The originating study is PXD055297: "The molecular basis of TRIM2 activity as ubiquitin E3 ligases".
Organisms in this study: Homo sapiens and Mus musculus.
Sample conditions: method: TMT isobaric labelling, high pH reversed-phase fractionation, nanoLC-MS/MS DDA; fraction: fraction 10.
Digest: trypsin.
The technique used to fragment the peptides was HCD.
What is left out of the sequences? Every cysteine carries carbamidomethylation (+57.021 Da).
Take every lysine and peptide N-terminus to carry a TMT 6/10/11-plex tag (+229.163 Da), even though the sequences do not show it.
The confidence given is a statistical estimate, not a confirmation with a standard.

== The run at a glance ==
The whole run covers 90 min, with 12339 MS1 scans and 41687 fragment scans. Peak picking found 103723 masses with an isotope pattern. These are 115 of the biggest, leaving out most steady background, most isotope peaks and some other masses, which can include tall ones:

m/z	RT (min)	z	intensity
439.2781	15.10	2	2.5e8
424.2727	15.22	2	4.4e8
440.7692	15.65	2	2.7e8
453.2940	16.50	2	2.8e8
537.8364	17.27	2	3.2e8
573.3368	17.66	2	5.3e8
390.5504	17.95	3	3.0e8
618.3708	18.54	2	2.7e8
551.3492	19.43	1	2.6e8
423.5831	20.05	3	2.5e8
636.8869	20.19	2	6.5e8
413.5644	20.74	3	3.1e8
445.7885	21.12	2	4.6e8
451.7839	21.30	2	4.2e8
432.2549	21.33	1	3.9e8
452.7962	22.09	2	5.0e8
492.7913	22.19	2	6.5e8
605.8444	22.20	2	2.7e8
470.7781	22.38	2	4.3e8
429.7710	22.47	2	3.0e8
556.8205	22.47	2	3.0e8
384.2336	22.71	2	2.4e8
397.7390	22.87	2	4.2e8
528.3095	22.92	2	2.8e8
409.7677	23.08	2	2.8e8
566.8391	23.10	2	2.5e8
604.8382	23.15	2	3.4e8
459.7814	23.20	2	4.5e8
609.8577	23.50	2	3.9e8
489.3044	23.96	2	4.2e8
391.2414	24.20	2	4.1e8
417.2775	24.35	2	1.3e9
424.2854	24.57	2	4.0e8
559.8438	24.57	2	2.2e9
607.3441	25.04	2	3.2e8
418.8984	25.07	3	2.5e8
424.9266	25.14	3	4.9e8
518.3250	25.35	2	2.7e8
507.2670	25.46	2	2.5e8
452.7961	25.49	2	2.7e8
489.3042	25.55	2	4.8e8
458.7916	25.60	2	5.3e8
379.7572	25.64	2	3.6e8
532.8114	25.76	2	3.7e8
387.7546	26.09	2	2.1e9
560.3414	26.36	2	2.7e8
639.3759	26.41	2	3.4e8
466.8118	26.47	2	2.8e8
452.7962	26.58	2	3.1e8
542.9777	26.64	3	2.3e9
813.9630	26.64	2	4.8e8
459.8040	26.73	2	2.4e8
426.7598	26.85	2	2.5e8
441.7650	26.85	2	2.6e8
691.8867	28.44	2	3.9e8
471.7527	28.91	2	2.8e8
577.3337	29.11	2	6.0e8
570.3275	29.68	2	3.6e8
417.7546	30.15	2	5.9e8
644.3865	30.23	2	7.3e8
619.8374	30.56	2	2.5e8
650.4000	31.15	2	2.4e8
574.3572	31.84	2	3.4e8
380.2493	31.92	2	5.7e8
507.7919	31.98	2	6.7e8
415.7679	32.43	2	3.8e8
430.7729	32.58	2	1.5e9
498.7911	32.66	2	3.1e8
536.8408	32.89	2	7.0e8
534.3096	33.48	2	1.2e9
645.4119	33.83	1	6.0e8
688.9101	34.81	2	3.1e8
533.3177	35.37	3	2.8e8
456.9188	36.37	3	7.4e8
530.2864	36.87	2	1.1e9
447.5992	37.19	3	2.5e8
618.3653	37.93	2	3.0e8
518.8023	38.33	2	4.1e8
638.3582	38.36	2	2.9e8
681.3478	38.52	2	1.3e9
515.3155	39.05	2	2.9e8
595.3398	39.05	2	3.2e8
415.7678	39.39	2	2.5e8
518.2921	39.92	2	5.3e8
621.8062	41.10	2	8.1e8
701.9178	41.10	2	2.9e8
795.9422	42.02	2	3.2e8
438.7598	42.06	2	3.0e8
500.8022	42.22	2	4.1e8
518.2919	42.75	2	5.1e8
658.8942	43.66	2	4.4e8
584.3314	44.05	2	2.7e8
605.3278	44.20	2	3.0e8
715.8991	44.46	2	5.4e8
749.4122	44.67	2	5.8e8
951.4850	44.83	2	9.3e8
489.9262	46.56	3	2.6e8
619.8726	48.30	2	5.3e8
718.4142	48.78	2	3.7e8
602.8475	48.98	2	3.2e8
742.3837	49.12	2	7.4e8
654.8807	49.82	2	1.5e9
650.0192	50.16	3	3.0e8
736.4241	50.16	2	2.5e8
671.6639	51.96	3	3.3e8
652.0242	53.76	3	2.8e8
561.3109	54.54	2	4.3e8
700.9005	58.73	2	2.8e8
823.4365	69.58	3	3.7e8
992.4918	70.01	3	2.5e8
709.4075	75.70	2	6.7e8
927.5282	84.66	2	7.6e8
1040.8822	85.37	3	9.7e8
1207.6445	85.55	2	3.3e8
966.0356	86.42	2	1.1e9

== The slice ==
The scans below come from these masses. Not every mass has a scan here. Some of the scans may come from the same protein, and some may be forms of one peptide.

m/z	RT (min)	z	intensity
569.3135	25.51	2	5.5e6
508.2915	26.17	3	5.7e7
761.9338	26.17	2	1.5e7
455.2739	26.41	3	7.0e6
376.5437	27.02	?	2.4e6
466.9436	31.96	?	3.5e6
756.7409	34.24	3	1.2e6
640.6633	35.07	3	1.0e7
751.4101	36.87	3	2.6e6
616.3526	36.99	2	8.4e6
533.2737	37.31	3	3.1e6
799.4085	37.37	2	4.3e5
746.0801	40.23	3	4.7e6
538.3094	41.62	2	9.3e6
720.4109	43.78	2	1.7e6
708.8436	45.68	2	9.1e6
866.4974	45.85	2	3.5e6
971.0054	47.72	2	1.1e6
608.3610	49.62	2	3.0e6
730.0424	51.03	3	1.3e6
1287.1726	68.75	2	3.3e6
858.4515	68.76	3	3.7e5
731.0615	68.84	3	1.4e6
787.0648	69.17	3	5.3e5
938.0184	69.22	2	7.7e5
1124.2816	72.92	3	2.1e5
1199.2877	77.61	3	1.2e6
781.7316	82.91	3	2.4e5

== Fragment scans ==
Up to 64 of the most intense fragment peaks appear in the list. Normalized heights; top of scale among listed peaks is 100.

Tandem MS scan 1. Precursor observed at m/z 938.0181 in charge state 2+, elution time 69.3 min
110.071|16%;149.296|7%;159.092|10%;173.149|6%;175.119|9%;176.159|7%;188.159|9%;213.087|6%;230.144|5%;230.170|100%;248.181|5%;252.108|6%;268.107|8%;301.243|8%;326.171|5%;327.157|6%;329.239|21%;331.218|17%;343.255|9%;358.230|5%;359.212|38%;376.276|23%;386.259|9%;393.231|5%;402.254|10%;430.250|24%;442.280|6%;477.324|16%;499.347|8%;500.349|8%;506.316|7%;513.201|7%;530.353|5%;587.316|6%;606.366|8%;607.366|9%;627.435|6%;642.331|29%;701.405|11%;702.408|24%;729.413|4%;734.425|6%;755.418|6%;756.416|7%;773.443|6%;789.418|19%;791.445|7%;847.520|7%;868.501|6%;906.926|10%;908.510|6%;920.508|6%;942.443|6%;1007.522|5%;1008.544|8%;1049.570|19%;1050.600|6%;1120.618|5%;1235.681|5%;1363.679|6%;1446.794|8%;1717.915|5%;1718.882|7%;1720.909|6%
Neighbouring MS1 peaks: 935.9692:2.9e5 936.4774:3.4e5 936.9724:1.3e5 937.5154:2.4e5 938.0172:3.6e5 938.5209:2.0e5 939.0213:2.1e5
Rank 1: EAPDILCLQETK
Estimated probability: 99%
Other candidates: none
From: DNA repair nuclease/redox regulator APEX1 (Apex1, P28352)
What each peak is:
y1: 376.276
y2: 477.324
y3: 606.366
y4: 734.425
y5: 847.520
y7: 1120.618
b1: 359.212
b2: 430.250
b4: 642.331
b5: 755.418
b6: 868.501
a1: 331.218
a2: 402.254
PDI internal: 326.171
cleaved tag: 230.170

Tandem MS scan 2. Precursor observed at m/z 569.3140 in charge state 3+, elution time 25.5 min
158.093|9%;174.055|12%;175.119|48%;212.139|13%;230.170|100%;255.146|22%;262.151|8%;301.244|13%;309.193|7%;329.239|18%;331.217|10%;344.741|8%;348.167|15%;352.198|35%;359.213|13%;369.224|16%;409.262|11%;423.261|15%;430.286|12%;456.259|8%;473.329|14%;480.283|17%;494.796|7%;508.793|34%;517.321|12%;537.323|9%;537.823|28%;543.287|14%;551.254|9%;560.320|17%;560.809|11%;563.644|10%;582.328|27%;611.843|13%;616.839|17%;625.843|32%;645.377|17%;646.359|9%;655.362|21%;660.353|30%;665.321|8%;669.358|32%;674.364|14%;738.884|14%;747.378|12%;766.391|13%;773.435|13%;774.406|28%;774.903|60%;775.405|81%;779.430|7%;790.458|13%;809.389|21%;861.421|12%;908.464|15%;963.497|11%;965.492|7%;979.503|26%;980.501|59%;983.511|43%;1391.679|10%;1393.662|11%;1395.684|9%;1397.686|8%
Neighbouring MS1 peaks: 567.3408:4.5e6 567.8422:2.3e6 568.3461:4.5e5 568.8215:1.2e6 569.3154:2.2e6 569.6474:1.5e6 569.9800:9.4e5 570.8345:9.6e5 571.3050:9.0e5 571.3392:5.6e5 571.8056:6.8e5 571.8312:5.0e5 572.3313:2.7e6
Rank 1: EKENGFSSPPR
Estimated probability: 99%
Other candidates: none
From: DNA topoisomerase 1 (Top1, Q04750)
What each peak is:
y1: 175.119
y3: 369.224
y4: 456.259
y5: 543.287
y7: 747.378
y8: 861.421
y10++: 674.364
b1: 359.213
b3++: 423.261
b4++: 480.283
b5++: 508.793
b6++: 582.328
b7++: 625.843
b8++: 669.358
y1-NH3: 158.093
y2-NH3: 255.146
y3-NH3: 352.198
b7-H2O++: 616.839
b8-H2O++: 660.353
a1: 331.217
precursor-NH3+++: 563.644
cleaved tag: 230.170

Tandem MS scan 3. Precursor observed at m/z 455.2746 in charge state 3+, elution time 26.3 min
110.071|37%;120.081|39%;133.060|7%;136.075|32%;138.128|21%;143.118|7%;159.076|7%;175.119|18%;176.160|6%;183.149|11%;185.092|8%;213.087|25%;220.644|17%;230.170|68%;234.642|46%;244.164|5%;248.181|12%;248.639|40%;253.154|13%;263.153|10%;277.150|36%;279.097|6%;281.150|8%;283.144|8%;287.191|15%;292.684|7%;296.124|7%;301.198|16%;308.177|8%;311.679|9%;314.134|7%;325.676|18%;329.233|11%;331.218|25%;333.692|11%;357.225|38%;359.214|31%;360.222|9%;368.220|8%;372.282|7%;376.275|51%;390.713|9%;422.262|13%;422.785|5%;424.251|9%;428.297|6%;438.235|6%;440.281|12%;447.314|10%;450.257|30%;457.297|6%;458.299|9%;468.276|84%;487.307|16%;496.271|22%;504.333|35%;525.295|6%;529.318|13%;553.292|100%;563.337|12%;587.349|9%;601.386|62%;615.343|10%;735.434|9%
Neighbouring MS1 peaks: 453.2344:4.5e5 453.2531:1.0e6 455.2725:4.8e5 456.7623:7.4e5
Rank 1: EHGPLPQK
Estimated probability: 99%
Other candidates: none
From: Integrator complex subunit 5 (Ints5, Q8CHT3)
What each peak is:
y1: 376.275
y2: 504.333
y3: 601.386
y3++: 301.198
b1: 359.214
b2: 496.271
b2++: 248.639
b3: 553.292
b3++: 277.150
b4++: 325.676
y2-NH3: 487.307
y3-NH3++: 292.684
a1: 331.218
a2: 468.276
a3: 525.295
immonium H: 110.071
cleaved tag: 230.170

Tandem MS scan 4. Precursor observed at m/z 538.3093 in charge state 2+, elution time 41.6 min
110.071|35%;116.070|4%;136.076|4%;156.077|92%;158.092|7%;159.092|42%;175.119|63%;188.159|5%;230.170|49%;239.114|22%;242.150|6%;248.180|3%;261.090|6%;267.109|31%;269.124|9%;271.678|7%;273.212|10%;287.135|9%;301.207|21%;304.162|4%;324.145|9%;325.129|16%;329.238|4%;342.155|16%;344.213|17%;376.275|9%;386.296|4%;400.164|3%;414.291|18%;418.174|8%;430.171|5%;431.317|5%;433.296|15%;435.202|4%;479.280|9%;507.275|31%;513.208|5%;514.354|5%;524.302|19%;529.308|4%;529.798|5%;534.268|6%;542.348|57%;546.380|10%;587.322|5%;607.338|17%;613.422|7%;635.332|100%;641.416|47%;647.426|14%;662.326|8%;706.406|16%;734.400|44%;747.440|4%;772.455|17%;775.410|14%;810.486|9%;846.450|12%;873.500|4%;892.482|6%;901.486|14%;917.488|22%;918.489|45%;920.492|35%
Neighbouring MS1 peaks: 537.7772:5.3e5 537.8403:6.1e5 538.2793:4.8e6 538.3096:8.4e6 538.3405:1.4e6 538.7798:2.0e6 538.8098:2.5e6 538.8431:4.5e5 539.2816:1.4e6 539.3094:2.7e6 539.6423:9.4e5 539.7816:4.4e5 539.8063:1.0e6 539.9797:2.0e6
Rank 1: ALQVMER
Estimated probability: 99%
Other candidates: none
From: Small ribosomal subunit protein mS27 (Mrps27, Q8BK72)
What each peak is:
y1: 175.119
y2: 304.162
y3: 435.202
y4: 534.268
y5: 662.326
y6: 775.410
b1: 301.207
b2: 414.291
b3: 542.348
b4: 641.416
b5: 772.455
b6: 901.486
y1-NH3: 158.092
y2-NH3: 287.135
y3-NH3: 418.174
a1: 273.212
a2: 386.296
a3: 514.354
a4: 613.422
a6: 873.500
precursor-H2O++: 529.308
precursor-NH3++: 529.798
cleaved tag: 230.170

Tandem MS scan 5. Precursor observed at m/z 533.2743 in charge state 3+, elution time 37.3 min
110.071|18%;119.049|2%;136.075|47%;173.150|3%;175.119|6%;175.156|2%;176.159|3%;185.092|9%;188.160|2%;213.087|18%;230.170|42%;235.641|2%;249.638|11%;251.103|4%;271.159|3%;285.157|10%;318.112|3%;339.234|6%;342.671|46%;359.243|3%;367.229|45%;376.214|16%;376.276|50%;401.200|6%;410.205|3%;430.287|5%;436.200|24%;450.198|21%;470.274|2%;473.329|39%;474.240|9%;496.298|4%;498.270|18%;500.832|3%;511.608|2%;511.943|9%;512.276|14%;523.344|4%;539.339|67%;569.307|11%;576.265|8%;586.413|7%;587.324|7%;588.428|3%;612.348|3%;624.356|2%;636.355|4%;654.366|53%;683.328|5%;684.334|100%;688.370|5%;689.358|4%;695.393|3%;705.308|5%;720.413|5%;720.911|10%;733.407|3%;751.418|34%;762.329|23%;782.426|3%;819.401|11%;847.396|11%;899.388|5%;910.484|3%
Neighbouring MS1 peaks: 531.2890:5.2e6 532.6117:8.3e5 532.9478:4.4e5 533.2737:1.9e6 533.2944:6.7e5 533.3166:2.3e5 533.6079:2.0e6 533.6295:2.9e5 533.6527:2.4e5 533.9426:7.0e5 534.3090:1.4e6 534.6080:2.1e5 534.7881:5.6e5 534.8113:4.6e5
Rank 1: HMADYPDYK
Estimated probability: 99%
Other candidates: none
From: Transcription factor SOX-11 (Sox11, Q7M6Y2) (or a close relative)
What each peak is:
y1: 376.276
y2: 539.339
y3: 654.366
y4: 751.418
y4++: 376.214
b1: 367.229
b2: 498.270
b2++: 249.638
b3: 569.307
b3++: 285.157
b4: 684.334
b4++: 342.671
b5: 847.396
y3-H2O: 636.355
y4-H2O: 733.407
a1: 339.234
a2: 470.274
a5: 819.401
PD-CO internal: 185.092
PD internal: 213.087
MAD internal: 318.112
immonium H: 110.071
immonium Y: 136.075
cleaved tag: 230.170

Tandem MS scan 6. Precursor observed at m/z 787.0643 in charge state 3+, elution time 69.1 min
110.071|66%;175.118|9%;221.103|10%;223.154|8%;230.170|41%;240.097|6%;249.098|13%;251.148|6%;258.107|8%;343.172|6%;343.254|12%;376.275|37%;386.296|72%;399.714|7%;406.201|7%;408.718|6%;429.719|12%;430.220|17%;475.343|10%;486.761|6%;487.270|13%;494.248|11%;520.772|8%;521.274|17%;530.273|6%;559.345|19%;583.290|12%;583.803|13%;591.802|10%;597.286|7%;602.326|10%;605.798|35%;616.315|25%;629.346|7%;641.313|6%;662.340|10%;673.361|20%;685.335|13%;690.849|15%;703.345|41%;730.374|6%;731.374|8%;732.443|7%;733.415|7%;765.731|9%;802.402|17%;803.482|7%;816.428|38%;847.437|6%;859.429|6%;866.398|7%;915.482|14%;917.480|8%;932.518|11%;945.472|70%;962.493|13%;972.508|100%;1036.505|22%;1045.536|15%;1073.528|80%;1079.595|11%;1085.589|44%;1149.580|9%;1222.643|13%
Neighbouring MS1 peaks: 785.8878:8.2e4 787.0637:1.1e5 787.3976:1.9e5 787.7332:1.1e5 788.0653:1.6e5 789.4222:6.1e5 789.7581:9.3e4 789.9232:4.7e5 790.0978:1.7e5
Rank 1: EGAESLEQHLGLEALM[Oxidation]SSGR
Estimated probability: 99%
Other candidates: none
From: Sestrin-2 (Sesn2, P58043)
What each peak is:
y1: 175.118
y4: 406.201
y8: 866.398
y10: 1036.505
y11: 1149.580
b3: 487.270
b4: 616.315
b5: 703.345
b6: 816.428
b7: 945.472
b8: 1073.528
b9++: 605.798
b10++: 662.340
b11++: 690.849
b14++: 847.437
y6-CH4SO: 602.326
y7-CH4SO: 673.361
y8-CH4SO: 802.402
y9-CH4SO: 915.482
y10-CH4SO: 972.508
y11-CH4SO: 1085.589
y12-CH4SO: 1222.643
b5-H2O: 685.335
b9-NH3++: 597.286
a7: 917.480
a8: 1045.536
precursor-CH4SO+++: 765.731
GAE-H2O internal: 240.097
GAE internal: 258.107
immonium H: 110.071
cleaved tag: 230.170

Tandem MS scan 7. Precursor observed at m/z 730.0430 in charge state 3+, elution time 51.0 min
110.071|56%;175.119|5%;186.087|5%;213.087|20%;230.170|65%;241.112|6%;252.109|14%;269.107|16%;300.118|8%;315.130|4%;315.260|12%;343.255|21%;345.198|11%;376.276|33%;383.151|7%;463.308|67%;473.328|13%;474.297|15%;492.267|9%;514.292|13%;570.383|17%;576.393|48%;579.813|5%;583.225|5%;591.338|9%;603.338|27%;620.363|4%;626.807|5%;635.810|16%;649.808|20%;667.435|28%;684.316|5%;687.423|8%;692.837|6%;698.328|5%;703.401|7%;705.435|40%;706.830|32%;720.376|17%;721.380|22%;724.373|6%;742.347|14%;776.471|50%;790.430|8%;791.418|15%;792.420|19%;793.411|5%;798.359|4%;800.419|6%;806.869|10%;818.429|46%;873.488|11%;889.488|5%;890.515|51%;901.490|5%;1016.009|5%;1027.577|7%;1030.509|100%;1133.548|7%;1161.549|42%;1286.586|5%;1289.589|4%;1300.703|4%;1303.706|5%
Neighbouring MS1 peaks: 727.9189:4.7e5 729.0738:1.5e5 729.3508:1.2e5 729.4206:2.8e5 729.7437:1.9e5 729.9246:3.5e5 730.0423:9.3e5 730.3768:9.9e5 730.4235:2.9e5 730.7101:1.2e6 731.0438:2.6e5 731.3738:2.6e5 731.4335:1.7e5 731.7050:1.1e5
Rank 1: IMEQSPDMHNAEISK
Estimated probability: 99%
Other candidates: none
From: Transcription factor SOX-11 (Sox11, Q7M6Y2) (or a close relative)
What each peak is:
y1: 376.276
y2: 463.308
y3: 576.393
y4: 705.435
y5: 776.471
y6: 890.515
y7: 1027.577
y7++: 514.292
y8++: 579.813
b1: 343.255
b2: 474.297
b3: 603.338
b5: 818.429
b7: 1030.509
b8: 1161.549
b9++: 649.808
b10++: 706.830
b11++: 742.347
b12++: 806.869
y4-H2O: 687.423
y6-NH3: 873.488
b5-H2O: 800.419
b12-NH3++: 798.359
a1: 315.260
a5: 790.430
a8: 1133.548
precursor-NH3+++: 724.373
NA internal: 186.087
PD internal: 213.087
MH-CO internal: 241.112
HN internal: 252.109
MH internal: 269.107
SPD internal: 300.118
NAE internal: 315.130
MHN internal: 383.151
immonium H: 110.071
cleaved tag: 230.170

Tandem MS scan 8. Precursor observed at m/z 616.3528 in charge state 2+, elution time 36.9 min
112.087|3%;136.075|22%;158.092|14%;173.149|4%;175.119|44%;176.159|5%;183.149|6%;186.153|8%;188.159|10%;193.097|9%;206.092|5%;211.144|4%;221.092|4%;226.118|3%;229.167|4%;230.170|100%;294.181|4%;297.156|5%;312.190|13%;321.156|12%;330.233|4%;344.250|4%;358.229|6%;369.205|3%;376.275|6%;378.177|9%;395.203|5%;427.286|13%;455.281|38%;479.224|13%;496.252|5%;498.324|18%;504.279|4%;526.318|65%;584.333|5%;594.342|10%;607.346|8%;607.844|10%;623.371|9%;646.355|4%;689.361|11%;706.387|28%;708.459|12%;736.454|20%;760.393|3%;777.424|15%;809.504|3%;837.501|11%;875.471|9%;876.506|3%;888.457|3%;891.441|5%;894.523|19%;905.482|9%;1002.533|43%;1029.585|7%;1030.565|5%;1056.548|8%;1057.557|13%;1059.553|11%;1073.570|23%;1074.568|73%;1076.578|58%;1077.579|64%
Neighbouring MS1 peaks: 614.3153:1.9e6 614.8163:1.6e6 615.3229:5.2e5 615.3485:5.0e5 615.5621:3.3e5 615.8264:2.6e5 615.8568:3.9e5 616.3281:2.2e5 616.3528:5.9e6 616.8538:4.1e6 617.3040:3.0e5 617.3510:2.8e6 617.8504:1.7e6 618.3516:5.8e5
Rank 1: PQAPITGYR
Estimated probability: 99%
Other candidates: none
From: Fibronectin (Fn1, P11276)
What each peak is:
y1: 175.119
y3: 395.203
y4: 496.252
y6: 706.387
y7: 777.424
y8: 905.482
b2: 455.281
b3: 526.318
b4: 623.371
b5: 736.454
b6: 837.501
b7: 894.523
y1-NH3: 158.092
y2-NH3: 321.156
y3-NH3: 378.177
y4-NH3: 479.224
y6-NH3: 689.361
y7-NH3: 760.393
y8-NH3: 888.457
b7-H2O: 876.506
a2: 427.286
a3: 498.324
a5: 708.459
a6: 809.504
precursor-H2O++: 607.346
precursor-NH3++: 607.844
PI-CO internal: 183.149
GY-CO internal: 193.097
PI internal: 211.144
GY internal: 221.092
PIT-H2O internal: 294.181
QAP internal: 297.156
PIT internal: 312.190
immonium R-NH3: 112.087
immonium Y: 136.075
cleaved tag: 230.170

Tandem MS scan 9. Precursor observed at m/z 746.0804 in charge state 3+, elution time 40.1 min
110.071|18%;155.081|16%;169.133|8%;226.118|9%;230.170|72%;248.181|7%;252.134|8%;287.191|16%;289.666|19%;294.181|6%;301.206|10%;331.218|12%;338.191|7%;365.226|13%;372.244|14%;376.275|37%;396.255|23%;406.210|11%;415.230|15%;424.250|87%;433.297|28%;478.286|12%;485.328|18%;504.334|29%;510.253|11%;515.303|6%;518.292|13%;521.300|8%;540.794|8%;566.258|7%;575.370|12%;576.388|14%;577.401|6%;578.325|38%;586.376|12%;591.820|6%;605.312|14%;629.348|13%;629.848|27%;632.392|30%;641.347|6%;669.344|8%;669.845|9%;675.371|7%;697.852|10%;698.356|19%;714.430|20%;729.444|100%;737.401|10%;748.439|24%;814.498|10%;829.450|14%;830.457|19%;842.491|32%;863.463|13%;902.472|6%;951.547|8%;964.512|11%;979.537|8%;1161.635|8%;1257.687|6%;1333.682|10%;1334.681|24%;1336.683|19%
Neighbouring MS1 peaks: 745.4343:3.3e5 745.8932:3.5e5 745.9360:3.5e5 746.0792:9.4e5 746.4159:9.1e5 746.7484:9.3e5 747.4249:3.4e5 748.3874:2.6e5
Rank 1: GHPGPPGPPGEQGLPGAAGK
Estimated probability: 99%
Other candidates: none
From: Collagen alpha-1(XI) chain (Col11a1, Q61245) (or a close relative)
What each peak is:
y1: 376.275
y2: 433.297
y3: 504.334
y4: 575.370
y5: 632.392
y6: 729.444
y6++: 365.226
b1: 287.191
b2: 424.250
b3: 521.300
b4: 578.325
b4++: 289.666
b5: 675.371
b5++: 338.191
b7: 829.450
b7++: 415.230
b10++: 540.794
b11++: 605.312
b12++: 669.344
b13++: 697.852
b18++: 902.472
a2: 396.255
PG internal: 155.081
PGA internal: 226.118
PGP internal: 252.134
PGPPG internal: 406.210
PPGEQG internal: 566.258
immonium H: 110.071
cleaved tag: 230.170
b12++ isotope: 669.845

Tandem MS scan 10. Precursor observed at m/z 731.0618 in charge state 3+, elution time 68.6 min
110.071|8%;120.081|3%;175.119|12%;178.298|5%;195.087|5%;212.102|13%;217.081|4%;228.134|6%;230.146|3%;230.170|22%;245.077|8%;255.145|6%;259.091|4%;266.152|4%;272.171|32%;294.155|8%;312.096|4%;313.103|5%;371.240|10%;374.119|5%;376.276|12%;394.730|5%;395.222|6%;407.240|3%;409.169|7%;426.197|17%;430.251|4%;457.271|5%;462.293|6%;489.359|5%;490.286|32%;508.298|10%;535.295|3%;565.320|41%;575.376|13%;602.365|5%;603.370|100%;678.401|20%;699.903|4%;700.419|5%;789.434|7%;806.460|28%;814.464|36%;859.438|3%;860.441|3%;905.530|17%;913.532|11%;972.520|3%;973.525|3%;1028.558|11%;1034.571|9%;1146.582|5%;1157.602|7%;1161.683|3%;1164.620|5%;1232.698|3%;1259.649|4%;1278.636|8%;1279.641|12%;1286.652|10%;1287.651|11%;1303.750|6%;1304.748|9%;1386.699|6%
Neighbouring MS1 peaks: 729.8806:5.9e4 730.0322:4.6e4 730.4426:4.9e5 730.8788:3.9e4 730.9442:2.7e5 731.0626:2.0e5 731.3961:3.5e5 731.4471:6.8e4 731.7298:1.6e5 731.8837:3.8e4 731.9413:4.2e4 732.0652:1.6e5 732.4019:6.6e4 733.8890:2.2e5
Rank 1: PYLPNVDEEVQIGHVPR
Estimated probability: 99%
Other candidates: none
From: Fibronectin (Fn1, P11276)
What each peak is:
y1: 175.119
y2: 272.171
y3: 371.240
y4: 508.298
y5: 565.320
y6: 678.401
y7: 806.460
y8: 905.530
y9: 1034.571
y11: 1278.636
b2: 490.286
b3: 603.370
b4: 700.419
b5: 814.464
b6: 913.532
b7: 1028.558
b8: 1157.602
b9: 1286.652
y2-NH3: 255.145
y7-NH3: 789.434
y7-NH3++: 395.222
y10-NH3: 1146.582
a2: 462.293
a3: 575.376
GH internal: 195.087
PN internal: 212.102
DE-CO internal: 217.081
VQ internal: 228.134
DE internal: 245.077
EE internal: 259.091
GHV internal: 294.155
DEE internal: 374.119
IGHV internal: 407.240
PNVD internal: 426.197
immonium H: 110.071
cleaved tag: 230.170
y11 isotope: 1279.641
b9 isotope: 1287.651

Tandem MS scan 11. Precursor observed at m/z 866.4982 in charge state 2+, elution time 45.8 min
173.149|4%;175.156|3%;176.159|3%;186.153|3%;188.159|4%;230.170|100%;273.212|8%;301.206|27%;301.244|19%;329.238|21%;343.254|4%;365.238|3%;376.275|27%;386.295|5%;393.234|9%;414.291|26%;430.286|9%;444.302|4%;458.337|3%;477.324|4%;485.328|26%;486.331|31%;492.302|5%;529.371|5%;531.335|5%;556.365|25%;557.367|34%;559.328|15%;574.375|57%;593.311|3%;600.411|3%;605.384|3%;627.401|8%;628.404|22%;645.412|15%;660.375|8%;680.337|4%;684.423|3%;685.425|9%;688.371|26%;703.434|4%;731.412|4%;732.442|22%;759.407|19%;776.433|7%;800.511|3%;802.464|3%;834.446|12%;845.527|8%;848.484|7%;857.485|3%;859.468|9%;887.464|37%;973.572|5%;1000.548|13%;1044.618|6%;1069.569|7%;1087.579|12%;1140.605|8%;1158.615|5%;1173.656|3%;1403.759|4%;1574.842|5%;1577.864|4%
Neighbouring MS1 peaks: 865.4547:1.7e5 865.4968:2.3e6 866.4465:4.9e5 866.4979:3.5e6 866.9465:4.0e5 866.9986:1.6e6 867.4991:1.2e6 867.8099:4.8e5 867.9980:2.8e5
Rank 1: VTEEAQISAPTK
Estimated probability: 99%
Other candidates: none
From: Collagen alpha-1(XI) chain (Col11a1, Q61245)
What each peak is:
y1: 376.275
y2: 477.324
y3: 574.375
y4: 645.412
y5: 732.442
y6: 845.527
y8: 1044.618
y9: 1173.656
y11: 1403.759
b1: 329.238
b2: 430.286
b3: 559.328
b4: 688.371
b5: 759.407
b6: 887.464
b7: 1000.548
b8: 1087.579
b9: 1158.615
y3-H2O: 556.365
y4-H2O: 627.401
b8-H2O: 1069.569
b9-H2O: 1140.605
a1: 301.244
a3: 531.335
a4: 660.375
a5: 731.412
a6: 859.468
precursor-H2O++: 857.485
cleaved tag: 230.170

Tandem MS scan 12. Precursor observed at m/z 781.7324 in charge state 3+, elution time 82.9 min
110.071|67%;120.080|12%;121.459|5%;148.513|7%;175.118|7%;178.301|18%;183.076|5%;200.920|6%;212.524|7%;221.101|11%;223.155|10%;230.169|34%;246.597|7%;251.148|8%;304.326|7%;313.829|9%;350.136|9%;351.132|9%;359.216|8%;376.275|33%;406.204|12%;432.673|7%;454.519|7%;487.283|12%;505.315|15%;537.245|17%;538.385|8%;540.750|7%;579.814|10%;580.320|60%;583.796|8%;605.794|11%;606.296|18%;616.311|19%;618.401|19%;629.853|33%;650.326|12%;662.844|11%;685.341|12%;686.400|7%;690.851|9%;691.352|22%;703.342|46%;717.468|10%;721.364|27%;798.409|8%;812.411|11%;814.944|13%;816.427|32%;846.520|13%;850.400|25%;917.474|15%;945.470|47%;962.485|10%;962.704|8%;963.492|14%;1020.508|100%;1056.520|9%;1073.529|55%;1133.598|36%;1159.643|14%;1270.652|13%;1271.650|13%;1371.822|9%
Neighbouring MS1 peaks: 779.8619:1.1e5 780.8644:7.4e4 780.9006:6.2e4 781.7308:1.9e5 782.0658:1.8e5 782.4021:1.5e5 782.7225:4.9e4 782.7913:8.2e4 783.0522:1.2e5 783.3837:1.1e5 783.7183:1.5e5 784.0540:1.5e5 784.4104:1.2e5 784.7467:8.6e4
Relative to scan 6, the neutral mass is about 16.00 Da lighter. The peaks in common include scan 6's b5, b6, b7, b8, b9++, b11++, y1 and y4. Shifted by that mass: that scan's y8 to 850.400, y10 to 1020.508, y11 to 1133.598.
Rank 1: EGAESLEQHLGLEALMSSGR
Estimated probability: 99%
Other candidates: none
From: Sestrin-2 (Sesn2, P58043)
What each peak is:
y1: 175.118
y4: 406.204
y5: 537.245
y6: 650.326
y7: 721.364
y8: 850.400
y9: 963.492
y10: 1020.508
y11: 1133.598
y12: 1270.652
b1: 359.216
b4: 616.311
b5: 703.342
b6: 816.427
b7: 945.470
b8: 1073.529
b9++: 605.794
b11++: 690.851
b18++: 1056.520
y13-NH3++: 691.352
y15-NH3++: 812.411
b5-H2O: 685.341
b6-H2O: 798.409
a7: 917.474
HL-CO internal: 223.155
HL internal: 251.148
immonium H: 110.071
cleaved tag: 230.169
y12 isotope: 1271.650

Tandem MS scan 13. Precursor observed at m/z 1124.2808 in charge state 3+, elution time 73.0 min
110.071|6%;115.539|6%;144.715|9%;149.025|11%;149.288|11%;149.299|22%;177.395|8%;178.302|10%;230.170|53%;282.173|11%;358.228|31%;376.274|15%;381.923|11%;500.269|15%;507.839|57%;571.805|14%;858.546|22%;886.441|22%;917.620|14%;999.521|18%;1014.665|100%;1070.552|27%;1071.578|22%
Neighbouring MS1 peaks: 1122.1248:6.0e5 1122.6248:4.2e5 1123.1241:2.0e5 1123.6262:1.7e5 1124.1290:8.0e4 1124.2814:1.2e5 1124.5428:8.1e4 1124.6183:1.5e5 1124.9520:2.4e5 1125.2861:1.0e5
Rank 1: QPSAESGLAAETSAVSQDLEGVPPSKK
Estimated probability: 90%
Other candidates: none
From: B-cell CLL/lymphoma 7 protein family member A (Bcl7a, Q9CXE2)
What each peak is:
y1: 376.274
y4: 917.620
y5: 1014.665
y5++: 507.839
b1: 358.228
b7: 886.441
b8: 999.521
b9: 1070.552
cleaved tag: 230.170

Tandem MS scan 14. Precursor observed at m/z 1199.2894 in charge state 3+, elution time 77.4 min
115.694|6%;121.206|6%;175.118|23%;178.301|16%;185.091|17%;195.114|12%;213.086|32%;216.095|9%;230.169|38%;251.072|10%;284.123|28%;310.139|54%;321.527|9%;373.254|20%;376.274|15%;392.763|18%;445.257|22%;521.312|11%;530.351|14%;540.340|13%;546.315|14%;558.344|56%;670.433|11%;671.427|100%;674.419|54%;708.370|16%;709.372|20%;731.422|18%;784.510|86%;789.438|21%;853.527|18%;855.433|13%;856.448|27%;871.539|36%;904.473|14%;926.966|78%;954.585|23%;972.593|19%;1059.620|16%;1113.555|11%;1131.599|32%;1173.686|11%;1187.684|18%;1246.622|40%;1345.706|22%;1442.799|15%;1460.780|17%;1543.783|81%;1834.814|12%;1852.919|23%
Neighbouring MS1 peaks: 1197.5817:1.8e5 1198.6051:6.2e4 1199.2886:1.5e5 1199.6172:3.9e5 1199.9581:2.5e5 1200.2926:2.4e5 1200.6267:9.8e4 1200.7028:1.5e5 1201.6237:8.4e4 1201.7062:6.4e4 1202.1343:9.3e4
Rank 1: QSLILSTSQTTAPDAPPDPTVDQVDDTSIVVR
Estimated probability: 99%
Other candidates: none
From: Fibronectin (Fn1, P11276)
What each peak is:
y1: 175.118
y3: 373.254
y6: 674.419
y7: 789.438
y8: 904.473
y10: 1131.599
y11: 1246.622
y12: 1345.706
y14: 1543.783
y17: 1852.919
y17++: 926.966
b2: 445.257
b3: 558.344
b4: 671.427
b5: 784.510
b6: 871.539
b7: 972.593
b8: 1059.620
b9: 1187.684
b3-H2O: 540.340
b6-H2O: 853.527
b7-H2O: 954.585
b12-H2O: 1442.799
a3: 530.351
PD-CO internal: 185.091
PD internal: 213.086
APD internal: 284.123
PPD internal: 310.139
cleaved tag: 230.169

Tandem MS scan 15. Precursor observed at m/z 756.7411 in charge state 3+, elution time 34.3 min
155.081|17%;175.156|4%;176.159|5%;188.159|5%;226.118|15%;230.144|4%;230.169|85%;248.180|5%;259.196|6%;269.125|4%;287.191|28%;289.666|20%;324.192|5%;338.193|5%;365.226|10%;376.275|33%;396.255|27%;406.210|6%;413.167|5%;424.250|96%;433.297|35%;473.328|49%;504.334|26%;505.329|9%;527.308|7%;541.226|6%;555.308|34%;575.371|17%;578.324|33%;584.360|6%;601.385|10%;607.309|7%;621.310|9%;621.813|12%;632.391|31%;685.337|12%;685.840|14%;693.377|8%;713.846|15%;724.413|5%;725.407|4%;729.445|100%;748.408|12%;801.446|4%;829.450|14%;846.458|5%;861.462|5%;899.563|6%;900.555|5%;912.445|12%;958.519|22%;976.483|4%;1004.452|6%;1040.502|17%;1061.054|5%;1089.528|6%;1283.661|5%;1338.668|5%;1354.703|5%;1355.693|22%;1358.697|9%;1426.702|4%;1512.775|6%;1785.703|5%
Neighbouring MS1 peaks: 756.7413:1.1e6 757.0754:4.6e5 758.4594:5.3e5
Relative to scan 9, this peptide measures about 31.98 Da heavier. Recurring here: scan 9's b7, y1, y2, y3, y4, y5, y6 and y6++. Shifted by that mass, divided by the ion's charge: scan 9's b11++ to 621.310, b12++ to 685.337, b13++ to 713.846.
Rank 1: GHPGPPGP[Oxidation]P[Oxidation]GEQGLPGAAGK
Estimated probability: 50%
Other candidates: GHPGPP[Oxidation]GPP[Oxidation]GEQGLPGAAGK - 20%
From: Collagen alpha-1(XI) chain (Col11a1, Q61245) (or a close relative), if the peptide is right
What each peak is (top candidate):
y1: 376.275
y2: 433.297
y3: 504.334
y4: 575.371
y5: 632.391
y6: 729.445
y6++: 365.226
b1: 287.191
b2: 424.250
b4: 578.324
b4++: 289.666
b5++: 338.193
b7: 829.450
b11++: 621.310
b12++: 685.337
b13++: 713.846
a1: 259.196
a2: 396.255
PG internal: 155.081
PGA internal: 226.118
PGPPG internal: 406.210
P[Oxidation]P[Oxidation]GE internal: 413.167
P[Oxidation]P[Oxidation]GEQ internal: 541.226
cleaved tag: 230.169
b11++ isotope: 621.813
b12++ isotope: 685.840

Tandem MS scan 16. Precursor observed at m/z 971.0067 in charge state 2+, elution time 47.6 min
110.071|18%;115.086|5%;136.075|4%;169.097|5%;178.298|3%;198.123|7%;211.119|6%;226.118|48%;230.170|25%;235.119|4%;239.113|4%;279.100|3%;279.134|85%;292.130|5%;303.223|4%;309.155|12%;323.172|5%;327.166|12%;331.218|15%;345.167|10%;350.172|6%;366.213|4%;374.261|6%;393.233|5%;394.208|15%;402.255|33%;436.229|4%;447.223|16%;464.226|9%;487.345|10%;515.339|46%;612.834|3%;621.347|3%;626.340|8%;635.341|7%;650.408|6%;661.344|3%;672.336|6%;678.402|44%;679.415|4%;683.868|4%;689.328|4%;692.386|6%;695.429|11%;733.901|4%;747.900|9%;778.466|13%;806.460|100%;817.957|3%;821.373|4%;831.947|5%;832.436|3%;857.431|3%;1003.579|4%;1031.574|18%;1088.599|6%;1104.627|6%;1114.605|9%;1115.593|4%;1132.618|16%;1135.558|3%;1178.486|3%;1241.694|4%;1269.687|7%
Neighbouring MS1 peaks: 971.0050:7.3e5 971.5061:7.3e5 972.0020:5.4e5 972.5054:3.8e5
Rank 1: TAIYQPQTHPQPAPY
Estimated probability: 99%
Other candidates: none
From: Fibronectin (Fn1, P11276)
What each peak is:
y2: 279.134
y3: 350.172
y4: 447.223
y6: 672.336
y10: 1135.558
b1: 331.218
b2: 402.255
b3: 515.339
b4: 678.402
b5: 806.460
b7: 1031.574
b8: 1132.618
b9: 1269.687
b9++: 635.341
b10++: 683.868
b11++: 747.900
b13++: 831.947
b8-H2O: 1114.605
b8-NH3: 1115.593
b9-H2O++: 626.340
a1: 303.223
a2: 374.261
a3: 487.345
a4: 650.408
a5: 778.466
a7: 1003.579
a8: 1104.627
PA internal: 169.097
QP-CO internal: 198.123
TH-CO internal: 211.119
QP internal: 226.118
HP internal: 235.119
TH internal: 239.113
YQ internal: 292.130
PQT-H2O internal: 309.155
PQP internal: 323.172
PQT internal: 327.166
PQPA internal: 394.208
PQTH internal: 464.226
immonium H: 110.071
immonium Y: 136.075
cleaved tag: 230.170

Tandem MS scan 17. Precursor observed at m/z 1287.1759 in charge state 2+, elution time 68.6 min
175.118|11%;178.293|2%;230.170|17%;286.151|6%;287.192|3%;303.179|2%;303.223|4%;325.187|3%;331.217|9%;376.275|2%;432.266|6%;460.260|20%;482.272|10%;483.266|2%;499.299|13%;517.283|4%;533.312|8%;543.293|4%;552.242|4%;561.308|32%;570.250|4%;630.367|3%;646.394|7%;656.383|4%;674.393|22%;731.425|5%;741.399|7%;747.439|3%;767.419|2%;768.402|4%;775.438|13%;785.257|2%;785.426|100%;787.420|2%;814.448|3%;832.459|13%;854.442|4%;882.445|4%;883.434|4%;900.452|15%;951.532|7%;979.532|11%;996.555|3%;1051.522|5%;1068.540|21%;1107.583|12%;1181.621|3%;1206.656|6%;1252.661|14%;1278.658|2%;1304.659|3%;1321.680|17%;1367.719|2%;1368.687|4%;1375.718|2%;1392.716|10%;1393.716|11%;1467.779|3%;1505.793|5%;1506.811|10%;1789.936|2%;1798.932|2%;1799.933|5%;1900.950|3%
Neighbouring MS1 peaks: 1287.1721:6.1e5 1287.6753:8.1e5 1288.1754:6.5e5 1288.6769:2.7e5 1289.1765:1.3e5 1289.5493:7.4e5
Rank 1: TETITGFQVDAIPAN[Deamidated]GQTPVQR
Estimated probability: 99%
Other candidates: none
From: Fibronectin (Fn1, P11276)
What each peak is:
y1: 175.118
y2: 303.179
y4: 499.299
y7: 785.426
y8: 900.452
y10: 1068.540
y11: 1181.621
y12: 1252.661
b1: 331.217
b2: 460.260
b3: 561.308
b4: 674.393
b5: 775.438
b6: 832.459
b7: 979.532
b8: 1107.583
b9: 1206.656
b10: 1321.680
b11: 1392.716
b12: 1505.793
y2-NH3: 286.151
y4-NH3: 482.272
y7-H2O: 767.419
y7-NH3: 768.402
y8-H2O: 882.445
y10-NH3: 1051.522
b3-H2O: 543.293
b4-H2O: 656.383
b6-H2O: 814.448
b10-NH3: 1304.659
a1: 303.223
a2: 432.266
a3: 533.312
a4: 646.394
a5: 747.439
a7: 951.532
precursor-NH3++: 1278.658
PVQ internal: 325.187
PAN[Deamidated]GQT internal: 570.250
cleaved tag: 230.170
b11 isotope: 1393.716

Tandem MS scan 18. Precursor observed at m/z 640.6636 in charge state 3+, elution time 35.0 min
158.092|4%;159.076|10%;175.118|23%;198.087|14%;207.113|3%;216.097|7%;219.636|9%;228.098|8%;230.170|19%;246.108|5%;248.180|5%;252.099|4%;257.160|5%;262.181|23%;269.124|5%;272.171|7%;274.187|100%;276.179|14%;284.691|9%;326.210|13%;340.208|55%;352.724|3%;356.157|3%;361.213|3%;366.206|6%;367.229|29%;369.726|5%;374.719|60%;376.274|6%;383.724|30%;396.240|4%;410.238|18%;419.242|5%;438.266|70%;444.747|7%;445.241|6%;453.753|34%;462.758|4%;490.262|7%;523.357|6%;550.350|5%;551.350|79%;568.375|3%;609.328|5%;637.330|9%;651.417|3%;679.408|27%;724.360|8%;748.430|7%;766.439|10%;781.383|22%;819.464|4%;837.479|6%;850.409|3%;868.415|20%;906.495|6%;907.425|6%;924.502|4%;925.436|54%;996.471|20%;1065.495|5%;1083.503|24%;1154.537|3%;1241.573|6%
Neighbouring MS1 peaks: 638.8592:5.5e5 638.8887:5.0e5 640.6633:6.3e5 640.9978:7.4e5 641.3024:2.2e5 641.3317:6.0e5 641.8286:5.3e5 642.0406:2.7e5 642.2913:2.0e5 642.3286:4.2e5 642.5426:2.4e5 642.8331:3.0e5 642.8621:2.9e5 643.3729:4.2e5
Rank 1: HALQSASAGSGSFTDVR
Estimated probability: 99%
Other candidates: none
From: Fibronectin (Fn1, P11276)
What each peak is:
y1: 175.118
y2: 274.187
y4: 490.262
y5: 637.330
y6: 724.360
y7: 781.383
y8: 868.415
y9: 925.436
y10: 996.471
y11: 1083.503
y12: 1154.537
y13: 1241.573
b1: 367.229
b2: 438.266
b2++: 219.636
b3: 551.350
b3++: 276.179
b4: 679.408
b4++: 340.208
b5: 766.439
b5++: 383.724
b6: 837.479
b6++: 419.242
b7: 924.502
b7++: 462.758
y1-NH3: 158.092
y2-NH3: 257.160
y8-H2O: 850.409
y9-H2O: 907.425
y11-H2O: 1065.495
b5-H2O: 748.430
b5-H2O++: 374.719
b6-H2O: 819.464
b6-H2O++: 410.238
b7-H2O: 906.495
b7-H2O++: 453.753
a3: 523.357
a4: 651.417
SA internal: 159.076
QS-H2O internal: 198.087
QS internal: 216.097
SAS-H2O internal: 228.098
SAS internal: 246.108
cleaved tag: 230.170

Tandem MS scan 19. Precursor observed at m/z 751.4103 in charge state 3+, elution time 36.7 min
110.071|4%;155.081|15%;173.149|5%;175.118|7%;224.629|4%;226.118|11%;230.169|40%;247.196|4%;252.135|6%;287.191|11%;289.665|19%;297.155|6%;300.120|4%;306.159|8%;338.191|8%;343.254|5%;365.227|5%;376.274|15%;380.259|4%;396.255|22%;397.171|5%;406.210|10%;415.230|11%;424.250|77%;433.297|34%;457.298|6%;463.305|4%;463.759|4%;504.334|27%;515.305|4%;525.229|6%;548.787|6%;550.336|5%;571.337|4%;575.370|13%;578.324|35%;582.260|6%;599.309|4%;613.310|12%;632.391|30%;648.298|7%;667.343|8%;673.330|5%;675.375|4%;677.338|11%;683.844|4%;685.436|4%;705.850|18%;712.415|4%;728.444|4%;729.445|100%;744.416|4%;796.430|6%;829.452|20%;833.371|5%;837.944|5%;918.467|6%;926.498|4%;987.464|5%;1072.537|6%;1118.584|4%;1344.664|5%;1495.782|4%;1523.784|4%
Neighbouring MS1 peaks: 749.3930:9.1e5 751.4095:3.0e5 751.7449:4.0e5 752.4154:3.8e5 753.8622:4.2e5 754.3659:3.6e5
Against scan 9, this peptide measures about 15.99 Da heavier. The peaks in common include that scan's b7++, y1, y2, y3, y4, y5, y6 and y6++. Moved by the same mass, divided by the ion's charge: that scan's b10++ to 548.787, b11++ to 613.310, b12++ to 677.338, b13++ to 705.850.
Rank 1: GHPGPPGPP[Oxidation]GEQGLPGAAGK
Estimated probability: 75%
Other candidates: none
From: Collagen alpha-1(XI) chain (Col11a1, Q61245) (or a close relative), if the peptide is right
What each peak is:
y1: 376.274
y2: 433.297
y3: 504.334
y4: 575.370
y5: 632.391
y6: 729.445
y6++: 365.227
y16++: 837.944
b1: 287.191
b2: 424.250
b4: 578.324
b4++: 289.665
b5: 675.375
b5++: 338.191
b7: 829.452
b7++: 415.230
b8: 926.498
b8++: 463.759
b10++: 548.787
b11++: 613.310
b12++: 677.338
b13++: 705.850
b14: 1523.784
y6-NH3: 712.415
a2: 396.255
a14: 1495.782
PG internal: 155.081
PGA internal: 226.118
PGP internal: 252.135
PGAA internal: 297.155
P[Oxidation]GE internal: 300.120
PP[Oxidation]GE internal: 397.171
PGPPG internal: 406.210
PP[Oxidation]GEQ internal: 525.229
immonium H: 110.071
cleaved tag: 230.169

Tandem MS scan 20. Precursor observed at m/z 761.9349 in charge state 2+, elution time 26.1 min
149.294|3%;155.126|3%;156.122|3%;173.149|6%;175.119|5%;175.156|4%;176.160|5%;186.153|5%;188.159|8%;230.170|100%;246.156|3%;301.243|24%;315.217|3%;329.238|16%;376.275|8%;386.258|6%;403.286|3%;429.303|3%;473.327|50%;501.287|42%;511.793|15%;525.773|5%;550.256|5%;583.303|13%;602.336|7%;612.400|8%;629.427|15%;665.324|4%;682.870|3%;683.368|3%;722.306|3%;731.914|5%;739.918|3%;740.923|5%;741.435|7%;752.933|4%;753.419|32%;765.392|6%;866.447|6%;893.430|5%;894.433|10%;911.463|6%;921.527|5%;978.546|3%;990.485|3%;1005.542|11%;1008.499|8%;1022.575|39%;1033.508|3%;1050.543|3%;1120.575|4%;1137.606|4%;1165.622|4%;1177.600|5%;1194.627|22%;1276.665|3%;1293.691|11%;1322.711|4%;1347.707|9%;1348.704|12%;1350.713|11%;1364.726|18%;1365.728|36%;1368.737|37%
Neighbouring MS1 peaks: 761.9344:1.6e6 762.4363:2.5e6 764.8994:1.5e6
Rank 1: VGDTYERPK
Estimated probability: 99%
Other candidates: none
From: Fibronectin (Fn1, P11276)
What each peak is:
y1: 376.275
y2: 473.327
y3: 629.427
y5: 921.527
y6: 1022.575
y6++: 511.793
y7: 1137.606
y8: 1194.627
b1: 329.238
b2: 386.258
b3: 501.287
b4: 602.336
b5: 765.392
b6: 894.433
b7: 1050.543
b7++: 525.773
y3-NH3: 612.400
y4-NH3: 741.435
y6-NH3: 1005.542
y7-NH3: 1120.575
y8-NH3: 1177.600
b7-NH3: 1033.508
a1: 301.243
a6: 866.447
precursor-H2O++: 752.933
precursor-NH3++: 753.419
TYER internal: 550.256
cleaved tag: 230.170

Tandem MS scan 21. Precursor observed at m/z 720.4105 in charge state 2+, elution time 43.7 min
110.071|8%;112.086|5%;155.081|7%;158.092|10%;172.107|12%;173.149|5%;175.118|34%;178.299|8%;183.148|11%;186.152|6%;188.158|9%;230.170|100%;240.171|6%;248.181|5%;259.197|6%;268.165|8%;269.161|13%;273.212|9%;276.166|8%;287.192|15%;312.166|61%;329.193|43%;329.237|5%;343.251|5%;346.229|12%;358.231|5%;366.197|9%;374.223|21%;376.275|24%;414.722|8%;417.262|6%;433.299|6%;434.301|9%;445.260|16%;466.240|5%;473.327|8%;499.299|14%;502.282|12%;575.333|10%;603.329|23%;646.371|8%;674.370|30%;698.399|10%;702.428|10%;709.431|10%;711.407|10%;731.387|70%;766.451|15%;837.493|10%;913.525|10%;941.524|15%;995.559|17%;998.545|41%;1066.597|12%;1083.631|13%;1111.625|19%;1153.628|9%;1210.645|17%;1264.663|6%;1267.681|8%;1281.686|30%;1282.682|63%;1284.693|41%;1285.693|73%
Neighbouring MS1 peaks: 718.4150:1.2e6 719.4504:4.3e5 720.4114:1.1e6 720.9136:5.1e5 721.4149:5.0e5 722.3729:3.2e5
Rank 1: GSAGTAGPIGLPGR
Estimated probability: 99%
Other candidates: none
From: Collagen alpha-1(XI) chain (Col11a1, Q61245)
What each peak is:
y1: 175.118
y3: 329.193
y5: 499.299
y7: 709.431
y8: 766.451
y9: 837.493
y11: 995.559
y12: 1066.597
y13: 1153.628
b1: 287.192
b2: 374.223
b3: 445.260
b4: 502.282
b5: 603.329
b6: 674.370
b7: 731.387
b9: 941.524
b10: 998.545
b11: 1111.625
y1-NH3: 158.092
y3-NH3: 312.166
a1: 259.197
a2: 346.229
a3: 417.262
a5: 575.333
a6: 646.371
a9: 913.525
a11: 1083.631
precursor-H2O++: 711.407
GP internal: 155.081
GPI internal: 268.165
immonium R-NH3: 112.086
cleaved tag: 230.170

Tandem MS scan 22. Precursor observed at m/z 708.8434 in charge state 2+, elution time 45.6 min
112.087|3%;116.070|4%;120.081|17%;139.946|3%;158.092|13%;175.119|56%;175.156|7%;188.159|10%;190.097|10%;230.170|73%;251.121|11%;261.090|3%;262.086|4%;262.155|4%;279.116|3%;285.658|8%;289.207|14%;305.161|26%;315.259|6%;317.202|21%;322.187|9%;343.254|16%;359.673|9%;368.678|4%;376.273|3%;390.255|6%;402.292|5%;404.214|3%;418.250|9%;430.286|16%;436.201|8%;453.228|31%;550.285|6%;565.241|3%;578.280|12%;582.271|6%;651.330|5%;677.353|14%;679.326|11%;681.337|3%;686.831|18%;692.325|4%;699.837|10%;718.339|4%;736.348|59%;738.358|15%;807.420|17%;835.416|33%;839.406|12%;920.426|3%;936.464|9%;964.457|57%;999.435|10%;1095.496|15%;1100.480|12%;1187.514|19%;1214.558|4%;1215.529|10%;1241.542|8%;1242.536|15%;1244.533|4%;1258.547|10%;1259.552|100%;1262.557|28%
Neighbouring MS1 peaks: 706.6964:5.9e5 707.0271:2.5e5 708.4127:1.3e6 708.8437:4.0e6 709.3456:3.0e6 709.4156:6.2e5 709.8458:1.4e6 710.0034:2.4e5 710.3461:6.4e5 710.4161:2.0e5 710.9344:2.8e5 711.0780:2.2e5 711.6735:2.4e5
Rank 1: STCSLDAMFR
Estimated probability: 98%
Other candidates: none
From: Modified fragile X mental retardation protein (Fmr1, Q925S6)
What each peak is:
y1: 175.119
y2: 322.187
y3: 453.228
y7: 839.406
y8: 999.435
y9: 1100.480
b1: 317.202
b2: 418.250
b3: 578.280
b7: 964.457
b8: 1095.496
y1-NH3: 158.092
y2-NH3: 305.161
y3-NH3: 436.201
a1: 289.207
a2: 390.255
a3: 550.285
a7: 936.464
precursor-H2O++: 699.837
immonium R-NH3: 112.087
immonium F: 120.081
cleaved tag: 230.170

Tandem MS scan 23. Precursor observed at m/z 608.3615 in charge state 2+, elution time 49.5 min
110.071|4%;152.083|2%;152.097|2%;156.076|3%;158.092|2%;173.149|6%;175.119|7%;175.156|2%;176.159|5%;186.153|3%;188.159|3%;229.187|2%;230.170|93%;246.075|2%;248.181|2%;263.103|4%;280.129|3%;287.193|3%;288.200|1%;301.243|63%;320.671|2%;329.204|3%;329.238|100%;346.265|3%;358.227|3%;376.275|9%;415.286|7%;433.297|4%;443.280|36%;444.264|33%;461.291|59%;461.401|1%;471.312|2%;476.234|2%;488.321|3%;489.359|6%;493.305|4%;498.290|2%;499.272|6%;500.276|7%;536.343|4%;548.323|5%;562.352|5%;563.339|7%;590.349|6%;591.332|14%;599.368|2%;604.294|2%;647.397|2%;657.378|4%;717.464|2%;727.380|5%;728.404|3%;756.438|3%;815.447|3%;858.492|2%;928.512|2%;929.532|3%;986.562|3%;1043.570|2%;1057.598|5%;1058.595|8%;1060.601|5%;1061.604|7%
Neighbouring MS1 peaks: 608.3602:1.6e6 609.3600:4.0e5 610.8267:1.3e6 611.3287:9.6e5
Rank 1: QLQESLLR
Estimated probability: 90%
Other candidates: none
From: Sestrin-2 (Sesn2, P58043)
What each peak is:
y1: 175.119
y2: 288.200
y4: 488.321
y7: 858.492
b1: 358.227
b2: 471.312
b3: 599.368
b4: 728.404
b5: 815.447
b6: 928.512
y1-NH3: 158.092
cleaved tag: 230.170

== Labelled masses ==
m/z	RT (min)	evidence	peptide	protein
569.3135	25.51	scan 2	EKENGFSSPPR	Top1
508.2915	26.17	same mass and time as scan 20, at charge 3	VGDTYERPK	Fn1
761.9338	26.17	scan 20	VGDTYERPK	Fn1
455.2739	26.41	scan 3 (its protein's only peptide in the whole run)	EHGPLPQK	Ints5 (rests on one peptide)
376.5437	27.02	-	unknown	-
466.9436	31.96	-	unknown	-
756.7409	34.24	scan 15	GHPGPPGP[Oxidation]P[Oxidation]GEQGLPGAAGK (uncertain)	Col11a1 (or a close relative), if the peptide is right
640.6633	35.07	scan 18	HALQSASAGSGSFTDVR	Fn1
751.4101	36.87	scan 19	GHPGPPGPP[Oxidation]GEQGLPGAAGK (uncertain)	Col11a1 (or a close relative), if the peptide is right
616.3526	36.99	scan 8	PQAPITGYR	Fn1
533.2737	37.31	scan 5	HMADYPDYK	Sox11 (or a close relative)
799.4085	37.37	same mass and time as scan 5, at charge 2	HMADYPDYK	Sox11 (or a close relative)
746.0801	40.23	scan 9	GHPGPPGPPGEQGLPGAAGK	Col11a1 (or a close relative)
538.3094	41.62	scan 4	ALQVMER	Mrps27
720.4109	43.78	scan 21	GSAGTAGPIGLPGR	Col11a1
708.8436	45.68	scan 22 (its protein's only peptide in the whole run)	STCSLDAMFR	Fmr1 (rests on one peptide)
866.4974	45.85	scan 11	VTEEAQISAPTK	Col11a1
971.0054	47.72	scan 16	TAIYQPQTHPQPAPY	Fn1
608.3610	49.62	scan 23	QLQESLLR	Sesn2
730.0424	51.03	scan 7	IMEQSPDMHNAEISK	Sox11 (or a close relative)
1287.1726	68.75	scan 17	TETITGFQVDAIPAN[Deamidated]GQTPVQR	Fn1
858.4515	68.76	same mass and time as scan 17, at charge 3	TETITGFQVDAIPAN[Deamidated]GQTPVQR	Fn1
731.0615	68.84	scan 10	PYLPNVDEEVQIGHVPR	Fn1
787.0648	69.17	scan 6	EGAESLEQHLGLEALM[Oxidation]SSGR	Sesn2
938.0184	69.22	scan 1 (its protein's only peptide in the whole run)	EAPDILCLQETK	Apex1 (rests on one peptide)
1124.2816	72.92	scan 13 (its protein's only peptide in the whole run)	QPSAESGLAAETSAVSQDLEGVPPSKK	Bcl7a (rests on one peptide)
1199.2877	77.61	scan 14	QSLILSTSQTTAPDAPPDPTVDQVDDTSIVVR	Fn1
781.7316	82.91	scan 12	EGAESLEQHLGLEALMSSGR	Sesn2

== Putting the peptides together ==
- Scans 5 and 7: 2 peptides of Transcription factor SOX-11 (Sox11, Q7M6Y2). These scans cover residues 67-81 and 109-117 of its 395 residues. Each could also come from a close relative.
- Scans 6, 12 and 23: 2 peptides of Sestrin-2 (Sesn2, P58043). These scans cover residues 56-75 and 267-274 of its 480 residues.
- Scans 8, 10, 14, 16, 17, 18 and 20: 7 peptides of Fibronectin (Fn1, P11276). These scans cover residues 109-117, 274-305, 798-829, 833-841, 1928-1949 and 2165-2181 of its 2477 residues.
- Scans 9, 11 and 21: 3 peptides of Collagen alpha-1(XI) chain (Col11a1, Q61245). These scans cover residues 75-86, 983-1002 and 1061-1074 of its 1804 residues. 1 of the peptides could also come from a close relative. Scans 15 and 19 may belong here too.